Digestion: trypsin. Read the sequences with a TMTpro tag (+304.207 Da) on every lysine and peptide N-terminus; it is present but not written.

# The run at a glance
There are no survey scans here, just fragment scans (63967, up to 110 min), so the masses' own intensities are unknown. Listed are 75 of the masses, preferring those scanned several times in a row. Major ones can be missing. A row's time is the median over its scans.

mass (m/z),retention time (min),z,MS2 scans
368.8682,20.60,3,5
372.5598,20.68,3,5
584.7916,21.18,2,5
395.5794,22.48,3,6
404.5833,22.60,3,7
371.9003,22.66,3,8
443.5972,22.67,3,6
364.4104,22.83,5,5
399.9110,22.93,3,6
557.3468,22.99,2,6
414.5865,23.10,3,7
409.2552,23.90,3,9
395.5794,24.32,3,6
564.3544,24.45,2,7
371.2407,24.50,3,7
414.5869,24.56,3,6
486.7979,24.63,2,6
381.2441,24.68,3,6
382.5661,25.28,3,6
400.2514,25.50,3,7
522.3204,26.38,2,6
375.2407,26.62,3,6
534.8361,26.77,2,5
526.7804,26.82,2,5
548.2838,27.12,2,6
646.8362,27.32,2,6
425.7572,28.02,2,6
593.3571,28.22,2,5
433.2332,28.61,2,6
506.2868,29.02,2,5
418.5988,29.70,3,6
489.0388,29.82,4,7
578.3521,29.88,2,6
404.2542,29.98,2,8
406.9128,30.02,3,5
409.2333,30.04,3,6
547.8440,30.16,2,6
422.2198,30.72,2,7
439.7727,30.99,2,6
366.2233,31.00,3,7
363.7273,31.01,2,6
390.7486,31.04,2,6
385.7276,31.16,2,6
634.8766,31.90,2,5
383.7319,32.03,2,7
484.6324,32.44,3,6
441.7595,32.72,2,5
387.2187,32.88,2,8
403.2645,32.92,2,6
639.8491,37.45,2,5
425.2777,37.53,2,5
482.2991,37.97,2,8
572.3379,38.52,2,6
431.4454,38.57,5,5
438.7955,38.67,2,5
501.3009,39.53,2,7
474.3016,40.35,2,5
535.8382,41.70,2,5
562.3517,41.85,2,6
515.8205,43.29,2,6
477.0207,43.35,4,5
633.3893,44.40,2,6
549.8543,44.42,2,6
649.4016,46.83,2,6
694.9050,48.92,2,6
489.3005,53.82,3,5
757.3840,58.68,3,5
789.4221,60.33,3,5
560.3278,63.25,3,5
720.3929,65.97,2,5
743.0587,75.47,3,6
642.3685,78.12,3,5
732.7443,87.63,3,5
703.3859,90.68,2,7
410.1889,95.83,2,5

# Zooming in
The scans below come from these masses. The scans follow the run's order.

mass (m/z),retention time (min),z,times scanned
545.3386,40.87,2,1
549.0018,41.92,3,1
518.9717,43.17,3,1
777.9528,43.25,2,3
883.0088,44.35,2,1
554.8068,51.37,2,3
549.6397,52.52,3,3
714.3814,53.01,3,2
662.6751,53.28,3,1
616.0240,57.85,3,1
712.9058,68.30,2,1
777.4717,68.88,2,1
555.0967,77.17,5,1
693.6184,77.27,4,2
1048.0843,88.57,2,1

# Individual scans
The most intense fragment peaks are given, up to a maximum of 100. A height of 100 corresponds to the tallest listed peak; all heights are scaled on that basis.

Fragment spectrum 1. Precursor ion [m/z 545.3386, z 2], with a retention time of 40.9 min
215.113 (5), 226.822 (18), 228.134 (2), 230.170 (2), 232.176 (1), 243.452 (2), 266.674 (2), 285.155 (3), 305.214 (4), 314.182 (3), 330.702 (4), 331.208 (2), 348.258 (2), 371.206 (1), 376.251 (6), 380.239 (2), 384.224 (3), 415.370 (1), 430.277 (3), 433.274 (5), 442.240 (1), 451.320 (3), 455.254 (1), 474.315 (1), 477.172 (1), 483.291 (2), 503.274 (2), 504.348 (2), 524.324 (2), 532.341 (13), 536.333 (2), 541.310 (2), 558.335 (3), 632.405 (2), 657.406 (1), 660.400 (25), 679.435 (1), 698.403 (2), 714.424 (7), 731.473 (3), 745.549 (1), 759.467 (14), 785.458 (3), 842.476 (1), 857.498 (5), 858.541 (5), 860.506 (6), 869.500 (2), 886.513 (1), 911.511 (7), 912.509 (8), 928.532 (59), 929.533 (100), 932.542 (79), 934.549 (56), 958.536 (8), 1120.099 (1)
ID: AGVQVVGR - 99%
Fragment ions: 331.21: y3 +VGR, 430.28: y4 +V, 558.34: y5 +Q, 657.41: y6 +V, 714.42: y7 +G, 376.25: b1 +A, 433.27: b2 +G, 532.34: b3 +V, 660.40: b4 +Q, 759.47: b5 +V, 858.54: b6 +V, 215.11: y2-NH3, 314.18: y3-NH3, 541.31: y5-NH3, 348.26: a1, 504.35: a3, 632.41: a4, 731.47: a5, 536.33: precursor-H2O^2, 305.21: intact tag

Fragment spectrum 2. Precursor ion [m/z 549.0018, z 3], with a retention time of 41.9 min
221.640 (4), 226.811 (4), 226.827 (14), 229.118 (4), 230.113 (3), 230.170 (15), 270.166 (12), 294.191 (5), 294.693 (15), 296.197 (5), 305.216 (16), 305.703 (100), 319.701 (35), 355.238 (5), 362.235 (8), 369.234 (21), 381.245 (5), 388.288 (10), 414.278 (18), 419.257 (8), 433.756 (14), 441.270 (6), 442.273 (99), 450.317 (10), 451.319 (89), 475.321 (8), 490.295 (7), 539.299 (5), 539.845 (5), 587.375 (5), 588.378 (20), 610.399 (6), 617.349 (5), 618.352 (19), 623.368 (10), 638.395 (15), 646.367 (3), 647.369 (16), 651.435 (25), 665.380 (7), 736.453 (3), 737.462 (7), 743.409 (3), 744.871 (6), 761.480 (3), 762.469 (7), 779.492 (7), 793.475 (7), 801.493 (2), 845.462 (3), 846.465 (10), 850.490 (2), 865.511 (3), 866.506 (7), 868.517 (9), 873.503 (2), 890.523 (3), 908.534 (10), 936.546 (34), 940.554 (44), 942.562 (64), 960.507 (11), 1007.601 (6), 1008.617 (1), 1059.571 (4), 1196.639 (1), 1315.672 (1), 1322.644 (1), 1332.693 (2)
ID: HPVVEQTVK - 99%
Fragment ions: 451.32: y1 +K, 651.44: y3 +TV, 779.49: y4 +Q, 908.53: y5 +E, 1007.60: y6 +V, 442.27: b1 +H, 221.64: b1^2, 270.17: b2^2 +P, 638.40: b3 +V, 319.70: b3^2, 737.46: b4 +V, 369.23: b4^2, 866.51: b5 +E, 433.76: b5^2, 761.48: y4-H2O, 762.47: y4-NH3, 381.25: y4-H2O^2, 890.52: y5-H2O, 539.30: b7-H2O^2, 414.28: a1, 610.40: a3, 229.12: internal-VE, 230.11: internal-QT, 296.20: internal-PVV, 305.22: intact tag
Apparently also in the isolation window: NAQLDNVHK [z=3] - 490.30: b2, 588.38: y2, 618.35: b3, 801.49: y4, 846.47: b5, 960.51: b6, 1059.57: b7, 1196.64: b8

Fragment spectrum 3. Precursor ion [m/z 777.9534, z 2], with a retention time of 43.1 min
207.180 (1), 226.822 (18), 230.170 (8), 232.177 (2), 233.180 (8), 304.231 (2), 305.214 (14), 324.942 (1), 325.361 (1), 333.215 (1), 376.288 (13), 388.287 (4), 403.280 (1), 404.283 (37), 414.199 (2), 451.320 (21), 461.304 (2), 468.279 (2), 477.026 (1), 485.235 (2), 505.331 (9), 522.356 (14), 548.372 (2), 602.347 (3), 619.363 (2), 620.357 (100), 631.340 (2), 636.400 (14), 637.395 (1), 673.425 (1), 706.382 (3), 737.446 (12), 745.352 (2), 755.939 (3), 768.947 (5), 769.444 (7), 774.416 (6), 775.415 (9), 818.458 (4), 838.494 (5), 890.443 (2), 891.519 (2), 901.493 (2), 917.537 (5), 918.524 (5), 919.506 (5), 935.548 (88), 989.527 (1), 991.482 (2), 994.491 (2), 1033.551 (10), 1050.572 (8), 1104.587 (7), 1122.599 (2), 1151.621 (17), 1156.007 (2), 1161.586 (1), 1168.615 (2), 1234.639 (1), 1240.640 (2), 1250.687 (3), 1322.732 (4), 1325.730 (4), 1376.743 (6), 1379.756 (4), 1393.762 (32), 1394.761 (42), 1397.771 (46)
ID: VTDPTTNAK - 99%
Fragment ions: 451.32: y1 +K, 522.36: y2 +A, 636.40: y3 +N, 737.45: y4 +T, 838.49: y5 +T, 935.55: y6 +P, 468.28: y6^2, 1050.57: y7 +D, 1151.62: y8 +T, 404.28: b1 +V, 505.33: b2 +T, 620.36: b3 +D, 818.46: b5 +PT, 919.51: b6 +T, 1033.55: b7 +N, 1104.59: b8 +A, 917.54: y6-H2O, 918.52: y6-NH3, 602.35: b3-H2O, 901.49: b6-H2O, 376.29: a1, 768.95: precursor-H2O^2, 769.44: precursor-NH3^2, 414.20: internal-PTTN, 485.24: internal-PTTNA, 305.21: intact tag

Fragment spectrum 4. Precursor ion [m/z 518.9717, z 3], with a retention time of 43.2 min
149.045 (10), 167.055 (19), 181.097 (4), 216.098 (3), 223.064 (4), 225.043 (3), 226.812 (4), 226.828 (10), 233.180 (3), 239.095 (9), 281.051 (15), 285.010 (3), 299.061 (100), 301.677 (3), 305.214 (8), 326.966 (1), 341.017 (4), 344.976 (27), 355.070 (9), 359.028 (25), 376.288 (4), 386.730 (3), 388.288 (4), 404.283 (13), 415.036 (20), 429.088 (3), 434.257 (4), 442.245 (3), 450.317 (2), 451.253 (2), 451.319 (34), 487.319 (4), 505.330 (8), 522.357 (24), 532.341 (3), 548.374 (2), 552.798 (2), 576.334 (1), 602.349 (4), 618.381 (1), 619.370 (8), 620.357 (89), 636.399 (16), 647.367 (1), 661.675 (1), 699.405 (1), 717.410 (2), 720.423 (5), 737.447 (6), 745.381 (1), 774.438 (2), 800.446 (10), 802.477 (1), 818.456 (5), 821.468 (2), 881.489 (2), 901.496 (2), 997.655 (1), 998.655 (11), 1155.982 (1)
The same neutral mass as scan 3, at another charge and at about the same time. Recurring here: that scan's b1, b2, b3, b5, y1, y2, y3 and y4.
ID: VTDPTTNAK - 99%
Fragment ions: 451.32: y1 +K, 522.36: y2 +A, 636.40: y3 +N, 737.45: y4 +T, 404.28: b1 +V, 505.33: b2 +T, 620.36: b3 +D, 717.41: b4 +P, 818.46: b5 +T, 619.37: y3-NH3, 720.42: y4-NH3, 821.47: y5-NH3, 487.32: b2-H2O, 602.35: b3-H2O, 699.41: b4-H2O, 800.45: b5-H2O, 901.50: b6-H2O, 376.29: a1, 216.10: internal-TN, 305.21: intact tag

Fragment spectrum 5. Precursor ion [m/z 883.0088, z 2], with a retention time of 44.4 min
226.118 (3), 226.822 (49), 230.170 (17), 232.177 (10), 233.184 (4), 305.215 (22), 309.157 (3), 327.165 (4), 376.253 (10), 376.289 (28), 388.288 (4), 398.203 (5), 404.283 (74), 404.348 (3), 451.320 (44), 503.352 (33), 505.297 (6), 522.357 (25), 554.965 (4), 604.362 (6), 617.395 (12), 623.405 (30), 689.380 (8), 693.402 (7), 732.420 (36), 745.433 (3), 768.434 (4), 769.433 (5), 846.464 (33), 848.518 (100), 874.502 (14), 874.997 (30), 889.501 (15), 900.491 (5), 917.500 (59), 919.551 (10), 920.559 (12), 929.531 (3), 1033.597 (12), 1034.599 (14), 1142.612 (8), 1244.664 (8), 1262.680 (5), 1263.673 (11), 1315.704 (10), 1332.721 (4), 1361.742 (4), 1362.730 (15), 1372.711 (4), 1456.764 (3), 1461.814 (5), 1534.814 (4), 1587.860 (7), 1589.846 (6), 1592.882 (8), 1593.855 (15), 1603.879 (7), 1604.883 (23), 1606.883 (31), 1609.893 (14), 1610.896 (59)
ID: VVNDNAPQTAK - 99%
Fragment ions: 451.32: y1 +K, 522.36: y2 +A, 623.41: y3 +T, 848.52: y5 +PQ, 919.55: y6 +A, 1033.60: y7 +N, 1361.74: y10 +VND, 404.28: b1 +V, 503.35: b2 +V, 617.40: b3 +N, 732.42: b4 +D, 846.46: b5 +N, 917.50: b6 +A, 1142.61: b8 +PQ, 1244.66: y9-H2O, 376.29: a1, 889.50: a6, 874.50: precursor-NH3^2, 226.12: internal-PQ, 309.16: internal-PQT-H2O, 327.17: internal-PQT, 398.20: internal-APQT, 305.22: intact tag, 1034.60: y7+i

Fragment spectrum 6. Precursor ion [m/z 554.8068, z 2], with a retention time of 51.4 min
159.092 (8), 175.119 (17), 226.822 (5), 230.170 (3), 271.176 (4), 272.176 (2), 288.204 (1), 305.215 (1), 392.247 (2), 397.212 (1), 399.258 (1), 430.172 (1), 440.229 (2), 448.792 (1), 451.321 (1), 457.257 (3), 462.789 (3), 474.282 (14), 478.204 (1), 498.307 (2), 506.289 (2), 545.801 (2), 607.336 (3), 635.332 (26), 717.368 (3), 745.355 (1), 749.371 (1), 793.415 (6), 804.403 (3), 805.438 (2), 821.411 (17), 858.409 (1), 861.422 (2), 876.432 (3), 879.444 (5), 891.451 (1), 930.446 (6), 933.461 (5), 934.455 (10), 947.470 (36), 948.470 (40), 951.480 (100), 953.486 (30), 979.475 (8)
ID: SGGEWLR - 99%
Fragment ions: 175.12: y1 +R, 288.20: y2 +L, 474.28: y3 +W, 717.37: y6 +GGE, 392.25: b1 +S, 506.29: b3 +GG, 635.33: b4 +E, 821.41: b5 +W, 271.18: y2-NH3, 457.26: y3-NH3, 607.34: a4, 793.42: a5, 545.80: precursor-H2O^2, 430.17: internal-GGEW, 159.09: W immonium, 305.22: intact tag

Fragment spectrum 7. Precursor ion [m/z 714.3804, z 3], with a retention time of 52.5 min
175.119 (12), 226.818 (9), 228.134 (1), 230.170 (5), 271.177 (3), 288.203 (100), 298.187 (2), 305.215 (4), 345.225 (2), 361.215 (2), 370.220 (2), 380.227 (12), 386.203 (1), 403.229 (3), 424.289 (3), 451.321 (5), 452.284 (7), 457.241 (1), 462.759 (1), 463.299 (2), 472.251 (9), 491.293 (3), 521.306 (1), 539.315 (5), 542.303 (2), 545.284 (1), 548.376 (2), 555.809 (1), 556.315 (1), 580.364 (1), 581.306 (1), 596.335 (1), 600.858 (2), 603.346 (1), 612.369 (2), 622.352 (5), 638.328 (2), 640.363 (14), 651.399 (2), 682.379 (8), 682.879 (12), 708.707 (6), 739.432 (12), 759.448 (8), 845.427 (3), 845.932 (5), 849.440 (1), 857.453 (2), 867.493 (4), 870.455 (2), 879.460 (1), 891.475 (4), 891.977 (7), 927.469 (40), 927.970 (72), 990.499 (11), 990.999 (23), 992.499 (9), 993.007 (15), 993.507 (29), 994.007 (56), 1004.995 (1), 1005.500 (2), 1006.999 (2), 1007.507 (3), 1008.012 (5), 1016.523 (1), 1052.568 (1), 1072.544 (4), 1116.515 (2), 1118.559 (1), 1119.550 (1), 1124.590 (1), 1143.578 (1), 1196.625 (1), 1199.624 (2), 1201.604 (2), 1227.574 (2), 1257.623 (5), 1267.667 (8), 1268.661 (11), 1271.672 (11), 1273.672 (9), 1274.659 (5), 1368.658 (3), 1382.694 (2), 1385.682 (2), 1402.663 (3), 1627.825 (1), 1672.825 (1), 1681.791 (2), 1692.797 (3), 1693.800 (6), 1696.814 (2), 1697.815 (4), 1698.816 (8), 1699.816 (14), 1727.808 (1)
ID: FSTVQGGAGSADTVRDIR - 99%
Fragment ions: 175.12: y1 +R, 288.20: y2 +I, 403.23: y3 +D, 759.45: y6 +TVR, 380.23: y6^2, 545.28: y10^2, 1274.66: y13 +GGA, 845.43: y17^2, 452.28: b1 +F, 539.32: b2 +S, 640.36: b3 +T, 739.43: b4 +V, 867.49: b5 +Q, 1052.57: b8 +GGA, 1196.63: b10 +GS, 1267.67: b11 +A, 1382.69: b12 +D, 927.47: b16^2, 271.18: y2-NH3, 386.20: y3-NH3, 542.30: y4-NH3, 857.45: y7-NH3, 1072.54: y10-NH3, 1143.58: y11-NH3, 1199.62: y12-H2O, 1257.62: y13-NH3, 1385.68: y14-NH3, 1672.83: y17-NH3, 521.31: b2-H2O, 622.35: b3-H2O, 424.29: a1, 612.37: a3, 708.71: precursor-NH3^3, 472.25: internal-DTVR, 305.22: intact tag, 845.93: y17^2+i, 927.97: b16^2+i, 1268.66: b11+i

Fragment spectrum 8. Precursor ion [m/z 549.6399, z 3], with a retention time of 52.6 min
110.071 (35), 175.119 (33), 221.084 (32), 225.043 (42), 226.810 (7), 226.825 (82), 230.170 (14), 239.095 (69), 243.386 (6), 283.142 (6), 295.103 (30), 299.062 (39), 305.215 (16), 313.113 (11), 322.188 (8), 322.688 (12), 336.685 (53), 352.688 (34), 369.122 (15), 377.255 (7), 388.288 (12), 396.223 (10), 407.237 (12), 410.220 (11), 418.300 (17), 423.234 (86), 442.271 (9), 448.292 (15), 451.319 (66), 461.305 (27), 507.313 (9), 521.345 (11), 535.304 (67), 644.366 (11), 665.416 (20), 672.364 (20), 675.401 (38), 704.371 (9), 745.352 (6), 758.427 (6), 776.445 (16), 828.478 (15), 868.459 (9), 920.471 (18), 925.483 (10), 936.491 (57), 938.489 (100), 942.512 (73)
ID: TEHFYDVK - 95%
Fragment ions: 451.32: y1 +K, 665.42: y3 +DV, 828.48: y4 +Y, 535.30: b2 +TE, 672.36: b3 +H, 336.69: b3^2, 410.22: b4^2 +F, 507.31: a2, 644.37: a3, 110.07: H immonium, 305.22: intact tag

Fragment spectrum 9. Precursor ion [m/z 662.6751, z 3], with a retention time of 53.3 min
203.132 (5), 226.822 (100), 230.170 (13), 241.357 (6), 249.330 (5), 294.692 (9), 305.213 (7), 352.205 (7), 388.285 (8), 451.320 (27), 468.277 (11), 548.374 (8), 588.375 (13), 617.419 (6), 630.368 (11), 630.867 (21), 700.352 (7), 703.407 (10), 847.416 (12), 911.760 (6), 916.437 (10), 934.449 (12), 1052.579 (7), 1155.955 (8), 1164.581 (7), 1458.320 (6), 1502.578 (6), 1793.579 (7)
ID: YYSESFTTDHK - 99%
Fragment ions: 451.32: y1 +K, 588.38: y2 +H, 294.69: y2^2, 703.41: y3 +D, 352.21: y3^2, 1052.58: y6 +FTT, 468.28: b1 +Y, 847.42: b4 +YSE, 934.45: b5 +S, 700.35: b3-H2O, 916.44: b5-H2O, 305.21: intact tag

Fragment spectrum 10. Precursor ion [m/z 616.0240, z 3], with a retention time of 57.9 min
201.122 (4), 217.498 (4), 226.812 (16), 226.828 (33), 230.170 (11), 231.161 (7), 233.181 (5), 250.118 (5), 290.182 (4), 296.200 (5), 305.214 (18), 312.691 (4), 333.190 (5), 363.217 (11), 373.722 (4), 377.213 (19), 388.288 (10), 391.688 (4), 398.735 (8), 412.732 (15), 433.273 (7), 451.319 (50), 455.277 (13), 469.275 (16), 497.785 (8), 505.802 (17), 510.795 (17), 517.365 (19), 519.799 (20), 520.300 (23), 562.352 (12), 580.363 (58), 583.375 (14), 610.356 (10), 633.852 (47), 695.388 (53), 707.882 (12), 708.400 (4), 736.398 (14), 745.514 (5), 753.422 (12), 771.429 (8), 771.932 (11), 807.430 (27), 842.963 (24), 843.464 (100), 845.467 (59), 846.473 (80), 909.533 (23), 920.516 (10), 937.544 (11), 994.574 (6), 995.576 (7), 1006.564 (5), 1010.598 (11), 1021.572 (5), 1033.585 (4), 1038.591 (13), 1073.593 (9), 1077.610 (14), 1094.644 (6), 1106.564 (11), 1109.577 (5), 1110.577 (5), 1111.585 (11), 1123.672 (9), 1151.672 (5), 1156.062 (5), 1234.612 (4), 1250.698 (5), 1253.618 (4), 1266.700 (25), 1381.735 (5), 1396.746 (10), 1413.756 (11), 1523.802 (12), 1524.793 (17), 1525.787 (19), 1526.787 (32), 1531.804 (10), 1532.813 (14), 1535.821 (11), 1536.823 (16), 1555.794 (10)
ID: RYEALTLDEK - 99%
Fragment ions: 451.32: y1 +K, 580.36: y2 +E, 695.39: y3 +D, 231.16: b1^2 +R, 312.69: b2^2 +Y, 753.42: b3 +E, 377.21: b3^2, 412.73: b4^2 +A, 937.54: b5 +L, 469.28: b5^2, 1038.59: b6 +T, 519.80: b6^2, 1151.67: b7 +L, 1266.70: b8 +D, 633.85: b8^2, 562.35: y2-H2O, 736.40: b3-NH3, 807.43: b4-NH3, 920.52: b5-NH3, 1021.57: b6-NH3, 510.80: b6-H2O^2, 1010.60: a6, 1123.67: a7, 305.21: intact tag, 520.30: b6^2+i

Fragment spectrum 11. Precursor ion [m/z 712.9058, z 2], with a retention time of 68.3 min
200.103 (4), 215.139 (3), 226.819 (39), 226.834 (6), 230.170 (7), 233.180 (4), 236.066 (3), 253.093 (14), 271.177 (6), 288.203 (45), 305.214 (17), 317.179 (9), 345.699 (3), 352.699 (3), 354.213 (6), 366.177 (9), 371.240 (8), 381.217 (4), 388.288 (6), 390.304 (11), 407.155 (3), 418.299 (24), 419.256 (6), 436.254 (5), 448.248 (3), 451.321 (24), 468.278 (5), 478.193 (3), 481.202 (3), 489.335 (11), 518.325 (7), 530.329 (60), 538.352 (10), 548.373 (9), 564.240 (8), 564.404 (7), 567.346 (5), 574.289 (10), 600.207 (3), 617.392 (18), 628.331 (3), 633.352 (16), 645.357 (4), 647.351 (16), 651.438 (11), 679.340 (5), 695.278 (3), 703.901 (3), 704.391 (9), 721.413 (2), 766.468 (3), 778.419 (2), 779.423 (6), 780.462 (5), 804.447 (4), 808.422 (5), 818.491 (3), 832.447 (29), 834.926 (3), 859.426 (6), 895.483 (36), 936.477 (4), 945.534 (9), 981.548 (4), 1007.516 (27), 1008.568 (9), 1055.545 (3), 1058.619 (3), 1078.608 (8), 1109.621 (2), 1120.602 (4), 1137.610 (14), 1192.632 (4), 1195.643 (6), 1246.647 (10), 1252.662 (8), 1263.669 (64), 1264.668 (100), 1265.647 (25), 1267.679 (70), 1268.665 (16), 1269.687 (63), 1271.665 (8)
ID: IAQYDLELR - 99%
Fragment ions: 288.20: y2 +LR, 530.33: y4 +LE, 645.36: y5 +D, 808.42: y6 +Y, 936.48: y7 +Q, 1007.52: y8 +A, 418.30: b1 +I, 489.34: b2 +A, 617.39: b3 +Q, 780.46: b4 +Y, 895.48: b5 +D, 1008.57: b6 +L, 1137.61: b7 +E, 271.18: y2-NH3, 628.33: y5-NH3, 390.30: a1, 1109.62: a7, 703.90: precursor-H2O^2, 704.39: precursor-NH3^2, 407.16: internal-QYD, 478.19: internal-AQYD, 305.21: intact tag
Apparently also in the isolation window: NVDAQLLPSNESLK [z=3] - 451.32: y1, 518.33: b2, 564.40: y2, 633.35: b3, 651.44: y3, 832.45: b5, 945.53: b6, 981.55: y6, 1058.62: b7, 1078.61: y7

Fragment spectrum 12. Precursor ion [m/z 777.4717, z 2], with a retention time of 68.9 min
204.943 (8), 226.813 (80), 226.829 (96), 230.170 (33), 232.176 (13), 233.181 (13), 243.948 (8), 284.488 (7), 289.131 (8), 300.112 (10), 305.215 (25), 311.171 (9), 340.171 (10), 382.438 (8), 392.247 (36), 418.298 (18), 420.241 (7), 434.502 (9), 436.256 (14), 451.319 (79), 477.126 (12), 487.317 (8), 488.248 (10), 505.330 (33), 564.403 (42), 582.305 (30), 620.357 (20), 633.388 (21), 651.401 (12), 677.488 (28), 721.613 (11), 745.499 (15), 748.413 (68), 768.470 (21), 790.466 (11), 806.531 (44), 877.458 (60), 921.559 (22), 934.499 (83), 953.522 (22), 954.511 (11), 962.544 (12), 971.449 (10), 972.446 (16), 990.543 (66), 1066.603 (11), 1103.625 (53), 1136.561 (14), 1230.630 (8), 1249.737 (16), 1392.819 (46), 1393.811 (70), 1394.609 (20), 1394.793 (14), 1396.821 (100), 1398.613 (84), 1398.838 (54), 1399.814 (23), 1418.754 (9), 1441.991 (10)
ID: SLQDELLK - 99%
Fragment ions: 451.32: y1 +K, 564.40: y2 +L, 677.49: y3 +L, 806.53: y4 +E, 921.56: y5 +D, 392.25: b1 +S, 505.33: b2 +L, 633.39: b3 +Q, 748.41: b4 +D, 877.46: b5 +E, 990.54: b6 +L, 1103.63: b7 +L, 487.32: b2-H2O, 962.54: a6, 768.47: precursor-H2O^2, 305.22: intact tag
Apparently also in the isolation window: LSDGIYLPTDR [z=2] - 488.25: y4, 620.36: b3, 790.47: b5, 934.50: y8, 953.52: b6, 1066.60: b7, 1136.56: y10

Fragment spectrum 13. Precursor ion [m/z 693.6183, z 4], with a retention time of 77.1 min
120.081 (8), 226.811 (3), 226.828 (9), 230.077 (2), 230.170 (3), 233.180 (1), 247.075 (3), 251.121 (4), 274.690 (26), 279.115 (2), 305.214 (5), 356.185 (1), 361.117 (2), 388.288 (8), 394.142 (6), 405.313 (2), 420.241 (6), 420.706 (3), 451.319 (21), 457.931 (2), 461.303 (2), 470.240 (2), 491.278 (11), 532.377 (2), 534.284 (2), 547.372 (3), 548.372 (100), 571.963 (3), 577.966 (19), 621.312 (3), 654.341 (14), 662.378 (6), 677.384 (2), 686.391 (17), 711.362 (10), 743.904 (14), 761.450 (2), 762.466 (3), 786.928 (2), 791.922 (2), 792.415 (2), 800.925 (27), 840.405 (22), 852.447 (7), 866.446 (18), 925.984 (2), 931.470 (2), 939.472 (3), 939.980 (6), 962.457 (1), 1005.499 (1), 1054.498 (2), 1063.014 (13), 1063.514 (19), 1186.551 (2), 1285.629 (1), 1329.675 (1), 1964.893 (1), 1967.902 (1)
ID: DAYGEVKDNMFMDVPK - 99%
Fragment ions: 451.32: y1 +K, 548.37: y2 +P, 274.69: y2^2, 762.47: y4 +DV, 420.24: b1 +D, 491.28: b2 +A, 654.34: b3 +Y, 711.36: b4 +G, 840.41: b5 +E, 939.47: b6 +V, 686.39: b7^2 +K, 743.90: b8^2 +D, 800.93: b9^2 +N, 866.45: b10^2 +M, 939.98: b11^2 +F, 1005.50: b12^2 +M, 1063.01: b13^2 +D, 677.38: b7-H2O^2, 791.92: b9-H2O^2, 792.42: b9-NH3^2, 931.47: b11-NH3^2, 1054.50: b13-NH3^2, 230.08: internal-DN, 247.08: internal-MD, 251.12: internal-MF-CO, 279.12: internal-MF, 361.12: internal-DNM, 394.14: internal-FMD, 532.38: internal-VK, 662.38: internal-KDN, 761.45: internal-VKDN, 120.08: F immonium, 305.21: intact tag, 1063.51: b13^2+i

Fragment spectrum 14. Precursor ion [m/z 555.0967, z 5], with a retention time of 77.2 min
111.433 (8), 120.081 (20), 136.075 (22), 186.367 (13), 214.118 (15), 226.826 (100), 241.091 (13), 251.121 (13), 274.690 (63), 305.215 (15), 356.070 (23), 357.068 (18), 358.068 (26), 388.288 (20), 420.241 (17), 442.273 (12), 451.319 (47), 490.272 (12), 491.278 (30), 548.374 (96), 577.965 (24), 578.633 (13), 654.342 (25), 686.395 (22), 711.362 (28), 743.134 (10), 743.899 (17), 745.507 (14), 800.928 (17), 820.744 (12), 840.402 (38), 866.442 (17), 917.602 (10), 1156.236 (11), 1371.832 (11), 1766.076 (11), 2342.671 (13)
Same neutral mass as scan 13, in a different charge state and at about the same time. Recurring here: scan 13's b5, b7^2, b8^2, b9^2, b10^2, y1, y2 and y2^2.
ID: DAYGEVKDNMFMDVPK - 99%
Fragment ions: 451.32: y1 +K, 548.37: y2 +P, 274.69: y2^2, 420.24: b1 +D, 491.28: b2 +A, 654.34: b3 +Y, 711.36: b4 +G, 840.40: b5 +E, 686.40: b7^2 +VK, 743.90: b8^2 +D, 800.93: b9^2 +N, 866.44: b10^2 +M, 120.08: F immonium, 136.08: Y immonium, 305.22: intact tag

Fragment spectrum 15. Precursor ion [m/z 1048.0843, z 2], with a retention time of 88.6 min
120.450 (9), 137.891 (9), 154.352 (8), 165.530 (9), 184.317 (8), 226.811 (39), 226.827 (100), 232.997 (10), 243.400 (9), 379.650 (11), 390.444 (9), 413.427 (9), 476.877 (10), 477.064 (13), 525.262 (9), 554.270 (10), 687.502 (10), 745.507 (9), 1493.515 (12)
ID: unassigned

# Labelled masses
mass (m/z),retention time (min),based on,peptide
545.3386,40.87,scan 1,AGVQVVGR
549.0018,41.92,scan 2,HPVVEQTVK
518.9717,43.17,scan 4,VTDPTTNAK
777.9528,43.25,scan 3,VTDPTTNAK
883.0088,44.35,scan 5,VVNDNAPQTAK
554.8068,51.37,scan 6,SGGEWLR
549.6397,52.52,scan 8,TEHFYDVK
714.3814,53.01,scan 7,FSTVQGGAGSADTVRDIR
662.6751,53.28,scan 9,YYSESFTTDHK
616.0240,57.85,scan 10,RYEALTLDEK
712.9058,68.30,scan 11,IAQYDLELR
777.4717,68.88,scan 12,SLQDELLK
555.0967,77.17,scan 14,DAYGEVKDNMFMDVPK
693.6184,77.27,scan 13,DAYGEVKDNMFMDVPK
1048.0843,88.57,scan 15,unassigned